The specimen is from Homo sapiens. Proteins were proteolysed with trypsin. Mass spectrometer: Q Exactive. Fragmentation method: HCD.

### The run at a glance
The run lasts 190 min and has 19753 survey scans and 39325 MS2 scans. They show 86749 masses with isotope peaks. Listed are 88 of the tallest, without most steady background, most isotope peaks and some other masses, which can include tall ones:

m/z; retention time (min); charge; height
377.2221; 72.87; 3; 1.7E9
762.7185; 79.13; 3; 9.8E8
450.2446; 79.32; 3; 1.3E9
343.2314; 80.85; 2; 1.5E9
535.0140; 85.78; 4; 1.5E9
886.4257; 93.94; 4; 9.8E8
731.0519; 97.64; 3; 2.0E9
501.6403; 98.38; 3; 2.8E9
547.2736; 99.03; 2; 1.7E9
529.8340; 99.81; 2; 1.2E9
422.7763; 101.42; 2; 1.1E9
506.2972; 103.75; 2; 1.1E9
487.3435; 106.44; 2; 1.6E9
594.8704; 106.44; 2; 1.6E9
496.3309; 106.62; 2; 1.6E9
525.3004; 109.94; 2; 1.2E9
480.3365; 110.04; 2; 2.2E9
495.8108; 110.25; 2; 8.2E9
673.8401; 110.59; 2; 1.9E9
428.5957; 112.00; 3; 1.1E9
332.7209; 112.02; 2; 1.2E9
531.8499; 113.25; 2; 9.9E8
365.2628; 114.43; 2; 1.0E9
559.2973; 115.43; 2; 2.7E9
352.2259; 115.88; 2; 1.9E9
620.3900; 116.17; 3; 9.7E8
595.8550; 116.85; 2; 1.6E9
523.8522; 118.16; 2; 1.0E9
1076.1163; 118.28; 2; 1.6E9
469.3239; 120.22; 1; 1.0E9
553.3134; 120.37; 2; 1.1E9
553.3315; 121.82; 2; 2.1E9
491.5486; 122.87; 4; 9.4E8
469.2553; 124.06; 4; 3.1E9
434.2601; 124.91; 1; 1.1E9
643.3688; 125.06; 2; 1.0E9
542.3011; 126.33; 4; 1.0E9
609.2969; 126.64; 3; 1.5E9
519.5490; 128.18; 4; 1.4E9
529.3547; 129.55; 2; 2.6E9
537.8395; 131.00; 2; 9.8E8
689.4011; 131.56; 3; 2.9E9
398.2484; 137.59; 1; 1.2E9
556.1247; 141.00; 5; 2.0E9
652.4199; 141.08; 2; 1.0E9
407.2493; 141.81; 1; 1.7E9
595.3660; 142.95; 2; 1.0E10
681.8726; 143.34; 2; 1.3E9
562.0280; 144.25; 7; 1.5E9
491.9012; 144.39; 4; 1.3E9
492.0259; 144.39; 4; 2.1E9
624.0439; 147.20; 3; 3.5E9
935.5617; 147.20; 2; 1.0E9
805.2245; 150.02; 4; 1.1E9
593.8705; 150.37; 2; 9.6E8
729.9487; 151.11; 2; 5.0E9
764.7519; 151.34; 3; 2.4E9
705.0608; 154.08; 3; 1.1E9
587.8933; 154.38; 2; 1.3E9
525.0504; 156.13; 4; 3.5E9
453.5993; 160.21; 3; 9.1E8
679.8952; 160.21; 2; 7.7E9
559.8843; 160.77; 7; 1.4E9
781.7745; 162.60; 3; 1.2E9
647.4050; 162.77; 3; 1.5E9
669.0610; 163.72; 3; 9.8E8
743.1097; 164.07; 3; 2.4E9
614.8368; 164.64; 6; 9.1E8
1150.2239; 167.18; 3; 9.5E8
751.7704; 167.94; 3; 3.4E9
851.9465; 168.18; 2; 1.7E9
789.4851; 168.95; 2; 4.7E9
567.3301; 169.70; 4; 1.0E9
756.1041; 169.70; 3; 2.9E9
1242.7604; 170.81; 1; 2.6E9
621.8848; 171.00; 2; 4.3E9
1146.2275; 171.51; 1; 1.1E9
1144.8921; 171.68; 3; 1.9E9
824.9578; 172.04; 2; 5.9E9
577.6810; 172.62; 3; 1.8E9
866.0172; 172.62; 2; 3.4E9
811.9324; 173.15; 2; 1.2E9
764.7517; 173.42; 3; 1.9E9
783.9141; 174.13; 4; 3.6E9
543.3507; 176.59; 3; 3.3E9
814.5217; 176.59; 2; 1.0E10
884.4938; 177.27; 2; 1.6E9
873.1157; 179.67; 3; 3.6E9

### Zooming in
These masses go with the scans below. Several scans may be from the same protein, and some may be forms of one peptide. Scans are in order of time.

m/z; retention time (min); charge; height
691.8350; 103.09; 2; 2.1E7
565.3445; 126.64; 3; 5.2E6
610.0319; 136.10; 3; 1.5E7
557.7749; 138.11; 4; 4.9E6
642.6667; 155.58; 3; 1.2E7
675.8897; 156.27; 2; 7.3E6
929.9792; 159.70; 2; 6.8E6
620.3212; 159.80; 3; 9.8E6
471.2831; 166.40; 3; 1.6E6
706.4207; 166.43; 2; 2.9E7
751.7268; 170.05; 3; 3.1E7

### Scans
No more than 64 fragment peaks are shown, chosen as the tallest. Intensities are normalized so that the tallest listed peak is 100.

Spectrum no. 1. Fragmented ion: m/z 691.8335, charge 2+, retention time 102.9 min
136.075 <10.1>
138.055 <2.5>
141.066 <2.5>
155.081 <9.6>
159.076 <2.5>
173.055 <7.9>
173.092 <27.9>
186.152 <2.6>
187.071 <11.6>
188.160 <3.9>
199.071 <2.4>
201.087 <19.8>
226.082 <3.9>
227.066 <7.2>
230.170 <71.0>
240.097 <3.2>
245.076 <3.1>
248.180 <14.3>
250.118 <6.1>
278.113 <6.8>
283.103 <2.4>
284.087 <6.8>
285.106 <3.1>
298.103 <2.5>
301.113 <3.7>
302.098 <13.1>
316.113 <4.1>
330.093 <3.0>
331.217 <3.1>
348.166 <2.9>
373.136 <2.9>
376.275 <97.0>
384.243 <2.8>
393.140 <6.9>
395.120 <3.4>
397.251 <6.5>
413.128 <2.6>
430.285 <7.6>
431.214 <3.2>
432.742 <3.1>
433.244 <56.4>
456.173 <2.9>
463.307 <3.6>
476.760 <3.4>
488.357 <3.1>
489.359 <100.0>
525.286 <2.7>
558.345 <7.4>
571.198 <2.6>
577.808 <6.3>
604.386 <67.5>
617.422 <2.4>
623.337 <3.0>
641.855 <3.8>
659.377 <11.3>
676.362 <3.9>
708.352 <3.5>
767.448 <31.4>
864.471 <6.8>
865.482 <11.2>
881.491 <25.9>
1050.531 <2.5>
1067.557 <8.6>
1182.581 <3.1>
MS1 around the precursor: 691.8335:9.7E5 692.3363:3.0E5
Annotated peaks:
376.28 → y1
489.36 → y2
604.39 → y3
767.45 → y4
881.49 → y5
1067.56 → y7
1182.58 → y8
201.09 → b2
316.11 → b3
373.14 → b4
864.47 → y5-NH3
1050.53 → y7-NH3
298.10 → b3-H2O
173.09 → a2
159.08 → GE-CO internal
173.06 → DG internal
187.07 → GE internal
227.07 → ED-H2O internal
245.08 → ED internal
250.12 → NY-CO internal
278.11 → NY internal
283.10 → GEN-H2O internal
284.09 → EDG-H2O internal
301.11 → GEN internal
302.10 → EDG internal
393.14 → NYD internal
136.08 → immonium Y
230.17 → cleaved tag
What it could be:
#1 AEDGENYDIK(tmt) | confident, 99%
Source protein: Tubulin-specific chaperone A (TBCA, O75347)

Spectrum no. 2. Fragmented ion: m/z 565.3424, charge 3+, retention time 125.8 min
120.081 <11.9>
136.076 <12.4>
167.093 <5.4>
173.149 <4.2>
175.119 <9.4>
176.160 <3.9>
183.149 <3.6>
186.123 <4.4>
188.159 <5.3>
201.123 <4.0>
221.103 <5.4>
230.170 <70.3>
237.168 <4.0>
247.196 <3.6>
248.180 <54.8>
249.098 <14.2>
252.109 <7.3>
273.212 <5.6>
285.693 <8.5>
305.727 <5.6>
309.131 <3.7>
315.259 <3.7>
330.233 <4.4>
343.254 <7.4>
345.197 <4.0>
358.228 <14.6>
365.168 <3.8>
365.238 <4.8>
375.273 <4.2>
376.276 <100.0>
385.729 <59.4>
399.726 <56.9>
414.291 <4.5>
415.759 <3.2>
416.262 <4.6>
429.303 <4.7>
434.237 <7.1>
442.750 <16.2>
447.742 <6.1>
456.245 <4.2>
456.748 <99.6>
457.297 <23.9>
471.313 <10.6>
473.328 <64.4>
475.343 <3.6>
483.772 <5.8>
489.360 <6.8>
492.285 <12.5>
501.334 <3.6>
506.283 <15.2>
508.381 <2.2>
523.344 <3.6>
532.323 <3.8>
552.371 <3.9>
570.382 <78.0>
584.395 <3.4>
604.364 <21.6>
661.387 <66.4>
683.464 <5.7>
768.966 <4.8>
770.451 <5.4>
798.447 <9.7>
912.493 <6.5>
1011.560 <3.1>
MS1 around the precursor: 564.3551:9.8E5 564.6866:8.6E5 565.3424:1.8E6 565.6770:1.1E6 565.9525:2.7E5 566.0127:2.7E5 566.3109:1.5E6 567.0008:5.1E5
Annotated peaks:
376.28 → y1
473.33 → y2
237.17 → y2^2
570.38 → y3
285.69 → y3^2
683.46 → y4
358.23 → b1
457.30 → b2
604.36 → b3
661.39 → b4
798.45 → b5
399.73 → b5^2
912.49 → b6
456.75 → b6^2
1011.56 → b7
506.28 → b7^2
552.37 → y3-H2O
447.74 → b6-H2O^2
330.23 → a1
429.30 → a2
770.45 → a5
252.11 → HN internal
309.13 → GHN internal
120.08 → immonium F
230.17 → cleaved tag
What it could be:
#1 (tmt)-QVFGHNVIPPK(tmt) | confident, 99%
Source protein: Plasma membrane calcium-transporting ATPase 4 (ATP2B4, P23634)

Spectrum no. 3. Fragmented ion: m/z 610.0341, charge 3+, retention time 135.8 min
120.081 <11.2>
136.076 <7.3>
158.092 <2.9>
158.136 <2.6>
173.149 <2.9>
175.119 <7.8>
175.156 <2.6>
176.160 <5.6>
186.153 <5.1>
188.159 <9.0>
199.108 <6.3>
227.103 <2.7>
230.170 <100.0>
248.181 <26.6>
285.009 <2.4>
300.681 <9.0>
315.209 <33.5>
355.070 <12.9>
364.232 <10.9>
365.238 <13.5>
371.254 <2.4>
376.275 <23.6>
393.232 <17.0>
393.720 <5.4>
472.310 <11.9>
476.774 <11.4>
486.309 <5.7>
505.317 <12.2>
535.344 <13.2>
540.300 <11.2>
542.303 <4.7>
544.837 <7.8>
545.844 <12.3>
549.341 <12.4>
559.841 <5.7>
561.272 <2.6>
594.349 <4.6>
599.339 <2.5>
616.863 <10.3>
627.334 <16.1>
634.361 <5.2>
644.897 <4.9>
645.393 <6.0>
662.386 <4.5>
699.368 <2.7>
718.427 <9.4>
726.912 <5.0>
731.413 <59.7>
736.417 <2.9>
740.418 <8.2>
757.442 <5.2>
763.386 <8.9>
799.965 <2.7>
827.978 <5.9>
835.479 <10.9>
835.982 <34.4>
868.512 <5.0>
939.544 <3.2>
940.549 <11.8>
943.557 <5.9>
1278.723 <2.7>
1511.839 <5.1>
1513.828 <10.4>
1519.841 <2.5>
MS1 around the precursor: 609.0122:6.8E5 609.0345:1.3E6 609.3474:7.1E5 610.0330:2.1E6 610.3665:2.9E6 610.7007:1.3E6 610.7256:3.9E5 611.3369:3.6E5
Annotated peaks:
376.28 → y1
505.32 → y2
634.36 → y3
731.41 → y4
544.84 → y5^2
644.90 → y7^2
718.43 → y8^2
393.23 → b1
540.30 → b2
627.33 → b3
740.42 → b4
549.34 → b5^2
662.39 → b7^2
726.91 → b8^2
365.24 → a1
599.34 → a3
120.08 → immonium F
136.08 → immonium Y
230.17 → cleaved tag
What it could be:
#1 (tmt)-YFSLK(tmt)PEEK(tmt) | confident, 99%
Source protein: CD2-associated protein (CD2AP, Q9Y5K6)

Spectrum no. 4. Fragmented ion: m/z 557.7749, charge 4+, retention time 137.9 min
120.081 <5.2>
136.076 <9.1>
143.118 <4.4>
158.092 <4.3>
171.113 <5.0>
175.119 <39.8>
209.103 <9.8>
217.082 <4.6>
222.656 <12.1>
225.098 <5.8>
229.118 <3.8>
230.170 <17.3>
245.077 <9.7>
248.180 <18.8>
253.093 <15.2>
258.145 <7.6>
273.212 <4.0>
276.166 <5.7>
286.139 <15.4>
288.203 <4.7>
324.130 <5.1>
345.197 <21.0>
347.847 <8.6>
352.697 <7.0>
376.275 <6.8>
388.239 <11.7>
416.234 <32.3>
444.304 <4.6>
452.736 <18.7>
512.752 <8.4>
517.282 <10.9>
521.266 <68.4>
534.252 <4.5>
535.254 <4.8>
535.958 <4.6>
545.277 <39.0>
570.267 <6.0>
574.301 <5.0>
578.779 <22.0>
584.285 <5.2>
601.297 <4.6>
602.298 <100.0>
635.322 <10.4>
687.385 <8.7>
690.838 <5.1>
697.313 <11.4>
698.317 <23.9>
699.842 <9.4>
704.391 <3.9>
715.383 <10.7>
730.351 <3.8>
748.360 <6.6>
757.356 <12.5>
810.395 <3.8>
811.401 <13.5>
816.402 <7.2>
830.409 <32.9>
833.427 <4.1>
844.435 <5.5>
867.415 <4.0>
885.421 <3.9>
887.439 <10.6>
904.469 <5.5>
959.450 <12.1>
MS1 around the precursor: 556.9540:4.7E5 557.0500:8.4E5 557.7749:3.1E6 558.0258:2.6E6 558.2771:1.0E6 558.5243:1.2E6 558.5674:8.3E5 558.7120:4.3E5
Annotated peaks:
175.12 → y1
444.30 → y3
222.66 → y3^2
704.39 → y5
352.70 → y5^2
833.43 → y6
904.47 → y7
452.74 → y7^2
521.27 → y8^2
347.85 → y8^3
578.78 → y9^2
635.32 → y10^2
699.84 → y11^2
757.36 → y12^2
345.20 → b1
416.23 → b2
545.28 → b3
602.30 → b4
715.38 → b5
830.41 → b6
959.45 → b7
158.09 → y1-NH3
816.40 → y6-NH3
887.44 → y7-NH3
512.75 → y8-NH3^2
570.27 → y9-NH3^2
690.84 → y11-H2O^2
584.29 → b4-H2O
388.24 → a2
517.28 → a3
574.30 → a4
687.39 → a5
143.12 → GL-CO internal
171.11 → GL internal
209.10 → HA internal
217.08 → DE-CO internal
225.10 → DH-CO internal
229.12 → LD internal
245.08 → DE internal
253.09 → DH internal
286.14 → GLD internal
324.13 → DHA internal
230.17 → cleaved tag
What it could be:
#1 (tmt)-DAEGLDEIDHAEMELRR | confident, 99%
Source protein: Plasma membrane calcium-transporting ATPase 4 (ATP2B4, P23634)

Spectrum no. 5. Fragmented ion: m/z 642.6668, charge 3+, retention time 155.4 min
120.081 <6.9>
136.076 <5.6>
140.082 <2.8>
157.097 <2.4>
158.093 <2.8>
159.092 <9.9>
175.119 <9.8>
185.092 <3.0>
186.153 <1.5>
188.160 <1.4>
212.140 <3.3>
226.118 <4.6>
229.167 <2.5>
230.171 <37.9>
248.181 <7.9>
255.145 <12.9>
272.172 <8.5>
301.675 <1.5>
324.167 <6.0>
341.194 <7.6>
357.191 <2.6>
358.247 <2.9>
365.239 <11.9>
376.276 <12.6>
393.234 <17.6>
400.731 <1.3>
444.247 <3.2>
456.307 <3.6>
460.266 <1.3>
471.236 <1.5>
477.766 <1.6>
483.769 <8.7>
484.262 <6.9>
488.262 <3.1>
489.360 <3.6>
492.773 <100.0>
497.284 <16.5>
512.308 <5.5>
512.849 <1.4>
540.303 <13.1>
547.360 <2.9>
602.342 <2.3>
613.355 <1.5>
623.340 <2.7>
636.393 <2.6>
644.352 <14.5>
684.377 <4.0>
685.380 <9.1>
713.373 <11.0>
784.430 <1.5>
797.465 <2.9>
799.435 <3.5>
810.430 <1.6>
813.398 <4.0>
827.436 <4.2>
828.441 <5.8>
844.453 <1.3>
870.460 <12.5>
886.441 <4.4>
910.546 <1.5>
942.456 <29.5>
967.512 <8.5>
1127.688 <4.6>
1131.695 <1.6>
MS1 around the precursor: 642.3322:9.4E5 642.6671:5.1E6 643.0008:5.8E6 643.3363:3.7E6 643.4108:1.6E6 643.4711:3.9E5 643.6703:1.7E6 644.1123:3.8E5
Annotated peaks:
175.12 → y1
272.17 → y2
497.28 → y4
644.35 → y5
400.73 → y6^2
444.25 → y7^2
492.77 → y8^2
393.23 → b1
540.30 → b2
827.44 → b4
942.46 → b5
158.09 → y1-NH3
255.15 → y2-NH3
870.46 → y7-NH3
967.51 → y8-NH3
483.77 → y8-H2O^2
484.26 → y8-NH3^2
623.34 → b3-H2O
365.24 → a1
512.31 → a2
613.36 → a3
799.44 → a4
157.10 → PS-CO internal
185.09 → PS internal
226.12 → PQ internal
341.19 → PSR internal
488.26 → PSRF internal
713.37 → PSRFPQ internal
120.08 → immonium F
136.08 → immonium Y
159.09 → immonium W
230.17 → cleaved tag
What it could be:
#1 (tmt)-YFTWDPSRFPQPR | confident, 99%
Source protein: Neutral alpha-glucosidase AB (GANAB, Q14697)

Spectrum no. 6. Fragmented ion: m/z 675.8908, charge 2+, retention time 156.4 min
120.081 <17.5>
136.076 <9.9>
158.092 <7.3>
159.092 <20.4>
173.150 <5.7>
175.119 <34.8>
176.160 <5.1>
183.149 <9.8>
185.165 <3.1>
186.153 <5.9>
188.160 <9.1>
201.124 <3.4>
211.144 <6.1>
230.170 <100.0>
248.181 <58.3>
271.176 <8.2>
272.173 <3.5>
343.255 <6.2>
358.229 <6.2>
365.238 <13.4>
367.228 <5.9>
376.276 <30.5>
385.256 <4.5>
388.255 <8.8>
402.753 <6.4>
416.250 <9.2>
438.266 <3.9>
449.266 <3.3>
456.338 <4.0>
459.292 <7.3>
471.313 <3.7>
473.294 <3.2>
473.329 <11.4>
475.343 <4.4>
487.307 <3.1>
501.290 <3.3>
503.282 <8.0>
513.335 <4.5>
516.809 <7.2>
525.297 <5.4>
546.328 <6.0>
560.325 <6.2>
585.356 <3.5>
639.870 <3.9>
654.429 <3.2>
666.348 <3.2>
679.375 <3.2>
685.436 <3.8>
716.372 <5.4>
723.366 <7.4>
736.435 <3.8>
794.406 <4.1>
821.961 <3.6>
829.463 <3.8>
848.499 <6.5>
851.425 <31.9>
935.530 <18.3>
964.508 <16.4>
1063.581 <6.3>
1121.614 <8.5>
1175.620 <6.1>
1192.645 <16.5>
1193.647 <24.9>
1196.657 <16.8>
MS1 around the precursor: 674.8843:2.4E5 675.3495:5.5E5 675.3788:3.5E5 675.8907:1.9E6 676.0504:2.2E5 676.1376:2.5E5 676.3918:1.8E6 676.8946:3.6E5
Annotated peaks:
175.12 → y1
685.44 → y7
848.50 → y8
935.53 → y9
416.25 → b1
503.28 → b2
666.35 → b3
723.37 → b4
794.41 → b5
851.43 → b6
964.51 → b7
1063.58 → b8
158.09 → y1-NH3
271.18 → y2-NH3
388.26 → a1
136.08 → immonium Y
159.09 → immonium W
230.17 → cleaved tag
What it could be:
#1 (tmt)-WSYGAGIVLR | confident, 99%
Source protein: Sorting and assembly machinery component 50 homolog (SAMM50, Q9Y512)

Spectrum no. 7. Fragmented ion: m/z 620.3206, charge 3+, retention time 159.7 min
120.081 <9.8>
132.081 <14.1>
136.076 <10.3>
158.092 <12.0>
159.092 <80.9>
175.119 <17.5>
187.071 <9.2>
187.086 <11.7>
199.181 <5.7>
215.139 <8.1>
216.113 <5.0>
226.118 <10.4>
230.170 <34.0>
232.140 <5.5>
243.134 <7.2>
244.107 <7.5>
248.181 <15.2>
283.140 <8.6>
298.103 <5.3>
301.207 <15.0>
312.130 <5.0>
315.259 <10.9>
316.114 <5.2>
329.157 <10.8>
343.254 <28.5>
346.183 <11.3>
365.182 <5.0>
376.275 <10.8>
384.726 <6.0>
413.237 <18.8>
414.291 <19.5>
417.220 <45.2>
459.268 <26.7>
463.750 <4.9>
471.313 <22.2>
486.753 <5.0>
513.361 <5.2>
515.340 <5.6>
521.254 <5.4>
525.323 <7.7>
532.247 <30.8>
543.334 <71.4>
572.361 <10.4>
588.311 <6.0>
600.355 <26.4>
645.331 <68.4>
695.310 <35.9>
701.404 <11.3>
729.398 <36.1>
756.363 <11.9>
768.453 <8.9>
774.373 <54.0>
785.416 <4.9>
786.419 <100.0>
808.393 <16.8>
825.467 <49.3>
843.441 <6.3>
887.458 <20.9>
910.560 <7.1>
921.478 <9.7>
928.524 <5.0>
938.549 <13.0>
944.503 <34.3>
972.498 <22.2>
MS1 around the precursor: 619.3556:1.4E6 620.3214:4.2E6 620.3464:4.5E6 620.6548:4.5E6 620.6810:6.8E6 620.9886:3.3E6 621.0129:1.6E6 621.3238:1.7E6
Annotated peaks:
175.12 → y1
232.14 → y2
346.18 → y3
459.27 → y4
588.31 → y5
645.33 → y6
774.37 → y7
887.46 → y8
343.25 → b1
471.31 → b2
600.36 → b3
729.40 → b4
786.42 → b5
972.50 → b6
158.09 → y1-NH3
329.16 → y3-NH3
756.36 → y7-H2O
315.26 → a1
572.36 → a3
701.40 → a4
944.50 → a6
187.07 → EG internal
215.14 → LE-CO internal
216.11 → GW-CO internal
243.13 → LE internal
244.11 → GW internal
298.10 → EEG-H2O internal
316.11 → EEG internal
159.09 → immonium W
230.17 → cleaved tag
What it could be:
#1 (tmt)-LQEEGWLEGELNGR | confident, 99%
Source protein: CD2-associated protein (CD2AP, Q9Y5K6)

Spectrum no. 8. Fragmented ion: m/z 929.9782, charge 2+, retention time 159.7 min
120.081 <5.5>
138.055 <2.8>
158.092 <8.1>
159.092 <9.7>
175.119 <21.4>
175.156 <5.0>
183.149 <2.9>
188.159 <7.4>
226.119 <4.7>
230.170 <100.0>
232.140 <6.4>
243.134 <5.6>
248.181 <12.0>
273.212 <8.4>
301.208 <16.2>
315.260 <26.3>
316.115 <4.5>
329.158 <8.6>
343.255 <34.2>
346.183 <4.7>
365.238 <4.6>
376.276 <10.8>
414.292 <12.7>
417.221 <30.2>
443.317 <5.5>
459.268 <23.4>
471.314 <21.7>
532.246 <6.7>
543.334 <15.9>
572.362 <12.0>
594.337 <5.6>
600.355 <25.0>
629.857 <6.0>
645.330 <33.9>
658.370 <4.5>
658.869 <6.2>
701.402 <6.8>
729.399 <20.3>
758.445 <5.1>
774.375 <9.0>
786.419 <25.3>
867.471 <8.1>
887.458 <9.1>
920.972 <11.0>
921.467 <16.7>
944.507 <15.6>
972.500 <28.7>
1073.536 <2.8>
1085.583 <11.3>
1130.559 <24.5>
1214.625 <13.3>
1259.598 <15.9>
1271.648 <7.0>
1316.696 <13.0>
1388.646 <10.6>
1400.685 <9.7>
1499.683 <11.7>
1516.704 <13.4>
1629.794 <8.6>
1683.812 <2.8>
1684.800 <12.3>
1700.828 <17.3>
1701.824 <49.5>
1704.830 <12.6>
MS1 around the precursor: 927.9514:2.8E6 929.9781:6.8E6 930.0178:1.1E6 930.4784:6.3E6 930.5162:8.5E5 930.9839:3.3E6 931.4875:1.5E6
The same neutral mass as scan 7, in a different charge state and at about the same time. Shared peaks include that scan's b6, y1, y2, y3, y4, y6, y7 and y8.
Annotated peaks:
175.12 → y1
232.14 → y2
346.18 → y3
459.27 → y4
645.33 → y6
774.38 → y7
887.46 → y8
1073.54 → y9
1130.56 → y10
1259.60 → y11
1388.65 → y12
1516.70 → y13
343.26 → b1
471.31 → b2
600.36 → b3
729.40 → b4
786.42 → b5
972.50 → b6
1085.58 → b7
1214.63 → b8
1271.65 → b9
1400.69 → b10
158.09 → y1-NH3
329.16 → y3-NH3
1499.68 → y13-NH3
315.26 → a1
443.32 → a2
572.36 → a3
701.40 → a4
944.51 → a6
920.97 → precursor-H2O^2
921.47 → precursor-NH3^2
243.13 → LE internal
316.12 → EEG internal
159.09 → immonium W
230.17 → cleaved tag
What it could be:
#1 (tmt)-LQEEGWLEGELNGR | confident, 99%
Source protein: CD2-associated protein (CD2AP, Q9Y5K6)

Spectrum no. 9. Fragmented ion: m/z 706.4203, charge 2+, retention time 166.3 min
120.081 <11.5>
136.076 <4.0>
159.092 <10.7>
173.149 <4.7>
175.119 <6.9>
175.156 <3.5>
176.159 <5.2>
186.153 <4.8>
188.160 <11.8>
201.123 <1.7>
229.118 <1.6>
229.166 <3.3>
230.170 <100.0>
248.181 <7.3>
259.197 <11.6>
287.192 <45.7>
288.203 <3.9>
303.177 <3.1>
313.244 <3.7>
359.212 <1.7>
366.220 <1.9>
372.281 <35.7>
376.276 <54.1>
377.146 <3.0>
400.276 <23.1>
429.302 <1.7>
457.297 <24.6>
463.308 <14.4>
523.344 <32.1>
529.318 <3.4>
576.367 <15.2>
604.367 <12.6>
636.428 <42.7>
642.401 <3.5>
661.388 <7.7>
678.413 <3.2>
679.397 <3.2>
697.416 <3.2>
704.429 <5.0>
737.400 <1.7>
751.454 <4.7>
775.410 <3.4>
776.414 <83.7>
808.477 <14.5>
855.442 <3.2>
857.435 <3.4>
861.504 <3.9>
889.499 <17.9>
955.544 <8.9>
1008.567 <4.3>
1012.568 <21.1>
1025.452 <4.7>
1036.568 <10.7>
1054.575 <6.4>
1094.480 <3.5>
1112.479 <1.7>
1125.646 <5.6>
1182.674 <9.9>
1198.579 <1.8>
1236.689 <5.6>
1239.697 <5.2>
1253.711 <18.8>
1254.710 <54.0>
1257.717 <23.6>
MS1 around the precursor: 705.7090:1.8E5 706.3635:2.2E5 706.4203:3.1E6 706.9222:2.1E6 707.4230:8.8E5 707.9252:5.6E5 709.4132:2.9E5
Annotated peaks:
376.28 → y1
523.34 → y2
636.43 → y3
751.45 → y4
808.48 → y5
955.54 → y6
1012.57 → y7
1125.65 → y8
287.19 → b1
400.28 → b2
457.30 → b3
604.37 → b4
661.39 → b5
776.41 → b6
889.50 → b7
1036.57 → b8
259.20 → a1
372.28 → a2
429.30 → a3
576.37 → a4
861.50 → a7
1008.57 → a8
697.42 → precursor-H2O^2
201.12 → DI-CO internal
229.12 → DI internal
377.15 → GFGD internal
120.08 → immonium F
230.17 → cleaved tag
What it could be:
#1 (tmt)-GIGFGDIFK(tmt) | confident, 99%
Source protein: CD2-associated protein (CD2AP, Q9Y5K6)

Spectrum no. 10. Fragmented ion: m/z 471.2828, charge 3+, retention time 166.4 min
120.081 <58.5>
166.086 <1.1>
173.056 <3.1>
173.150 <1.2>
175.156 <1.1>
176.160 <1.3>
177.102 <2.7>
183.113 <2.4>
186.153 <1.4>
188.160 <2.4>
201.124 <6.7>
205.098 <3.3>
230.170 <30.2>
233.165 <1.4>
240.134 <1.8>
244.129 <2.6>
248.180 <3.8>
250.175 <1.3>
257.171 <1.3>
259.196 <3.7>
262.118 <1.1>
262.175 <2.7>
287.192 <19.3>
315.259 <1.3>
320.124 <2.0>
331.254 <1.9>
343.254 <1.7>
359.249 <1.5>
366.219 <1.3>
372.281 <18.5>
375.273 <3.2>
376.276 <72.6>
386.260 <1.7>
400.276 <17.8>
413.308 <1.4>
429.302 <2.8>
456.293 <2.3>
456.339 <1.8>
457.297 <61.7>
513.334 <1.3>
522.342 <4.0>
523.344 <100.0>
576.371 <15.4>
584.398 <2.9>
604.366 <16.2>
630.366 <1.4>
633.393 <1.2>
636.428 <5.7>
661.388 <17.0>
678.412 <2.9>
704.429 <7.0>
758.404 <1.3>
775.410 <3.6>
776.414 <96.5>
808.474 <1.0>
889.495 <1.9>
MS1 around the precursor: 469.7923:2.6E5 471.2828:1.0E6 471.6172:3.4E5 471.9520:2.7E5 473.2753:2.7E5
Same neutral mass as scan 9, at another charge and at about the same time. Recurring here: that scan's b4, b5, b6, b7, y1, y2, y3 and y5.
Annotated peaks:
376.28 → y1
523.34 → y2
262.18 → y2^2
636.43 → y3
808.47 → y5
287.19 → b1
400.28 → b2
457.30 → b3
604.37 → b4
661.39 → b5
776.41 → b6
889.50 → b7
359.25 → y1-NH3
758.40 → b6-H2O
259.20 → a1
372.28 → a2
429.30 → a3
576.37 → a4
633.39 → a5
173.06 → GD internal
177.10 → GF-CO internal
205.10 → GF internal
262.12 → GFG internal
320.12 → FGD internal
120.08 → immonium F
230.17 → cleaved tag
What it could be:
#1 (tmt)-GIGFGDIFK(tmt) | confident, 99%
Source protein: CD2-associated protein (CD2AP, Q9Y5K6)

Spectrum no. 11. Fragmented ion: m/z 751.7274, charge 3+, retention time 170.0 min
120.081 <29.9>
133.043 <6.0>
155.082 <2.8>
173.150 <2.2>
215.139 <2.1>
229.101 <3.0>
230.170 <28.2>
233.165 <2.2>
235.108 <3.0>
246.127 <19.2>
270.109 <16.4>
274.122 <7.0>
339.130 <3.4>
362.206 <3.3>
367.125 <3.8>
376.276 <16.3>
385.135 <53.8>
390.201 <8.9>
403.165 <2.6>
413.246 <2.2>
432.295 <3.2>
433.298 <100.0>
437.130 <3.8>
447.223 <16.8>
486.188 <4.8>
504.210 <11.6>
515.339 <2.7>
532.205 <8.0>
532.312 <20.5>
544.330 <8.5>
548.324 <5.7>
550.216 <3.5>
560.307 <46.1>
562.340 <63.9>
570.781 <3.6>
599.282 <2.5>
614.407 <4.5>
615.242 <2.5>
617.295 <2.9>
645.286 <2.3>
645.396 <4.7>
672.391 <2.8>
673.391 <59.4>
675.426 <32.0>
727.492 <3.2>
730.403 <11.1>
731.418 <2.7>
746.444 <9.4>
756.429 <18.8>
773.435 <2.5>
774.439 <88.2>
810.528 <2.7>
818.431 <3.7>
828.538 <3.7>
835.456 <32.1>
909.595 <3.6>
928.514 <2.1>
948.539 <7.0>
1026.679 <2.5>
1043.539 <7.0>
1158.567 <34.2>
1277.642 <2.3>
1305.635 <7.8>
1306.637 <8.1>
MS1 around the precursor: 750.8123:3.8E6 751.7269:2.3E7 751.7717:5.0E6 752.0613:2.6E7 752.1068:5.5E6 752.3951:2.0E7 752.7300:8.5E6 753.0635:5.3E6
Annotated peaks:
376.28 → y1
433.30 → y2
562.34 → y3
675.43 → y4
835.46 → y5
948.54 → y6
390.20 → b1
447.22 → b2
560.31 → b3
673.39 → b4
774.44 → b5
928.51 → b7
1043.54 → b8
1158.57 → b9
1305.64 → b10
544.33 → y3-H2O
818.43 → y5-NH3
756.43 → b5-H2O
362.21 → a1
532.31 → a3
645.40 → a4
746.44 → a5
1277.64 → a10
155.08 → PG internal
215.14 → LT internal
246.13 → LC(cam)-CO internal
270.11 → PGD internal
274.12 → LC(cam) internal
385.14 → PGDD internal
403.17 → C(cam)LE internal
532.21 → PGDDF internal
645.29 → PGDDFL internal
120.08 → immonium F
133.04 → immonium C(cam)
230.17 → cleaved tag
1306.64 → b10+i
What it could be:
#1 (tmt)-C(cam)GILTPGDDFLC(cam)LEGK(tmt) | confident, 99%
Source protein: Plasma membrane calcium-transporting ATPase 4 (ATP2B4, P23634)

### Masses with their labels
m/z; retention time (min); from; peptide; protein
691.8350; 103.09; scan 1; AEDGENYDIK(tmt); TBCA
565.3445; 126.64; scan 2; (tmt)-QVFGHNVIPPK(tmt); ATP2B4
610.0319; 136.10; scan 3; (tmt)-YFSLK(tmt)PEEK(tmt); CD2AP
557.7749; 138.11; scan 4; (tmt)-DAEGLDEIDHAEMELRR; ATP2B4
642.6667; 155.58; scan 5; (tmt)-YFTWDPSRFPQPR; GANAB
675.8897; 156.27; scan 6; (tmt)-WSYGAGIVLR; SAMM50
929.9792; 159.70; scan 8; (tmt)-LQEEGWLEGELNGR; CD2AP
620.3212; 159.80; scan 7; (tmt)-LQEEGWLEGELNGR; CD2AP
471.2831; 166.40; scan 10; (tmt)-GIGFGDIFK(tmt); CD2AP
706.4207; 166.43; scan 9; (tmt)-GIGFGDIFK(tmt); CD2AP
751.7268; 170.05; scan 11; (tmt)-C(cam)GILTPGDDFLC(cam)LEGK(tmt); ATP2B4

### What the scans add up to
- Scans 2, 4 and 11: 3 peptides of Plasma membrane calcium-transporting ATPase 4 (ATP2B4, P23634). These scans cover residues 78-88, 710-725 and 1072-1088 of its 1241 residues.
- Scans 3, 7, 8, 9 and 10: 3 peptides of CD2-associated protein (CD2AP, Q9Y5K6). These scans cover residues 32-45, 213-221 and 361-369 of its 639 residues.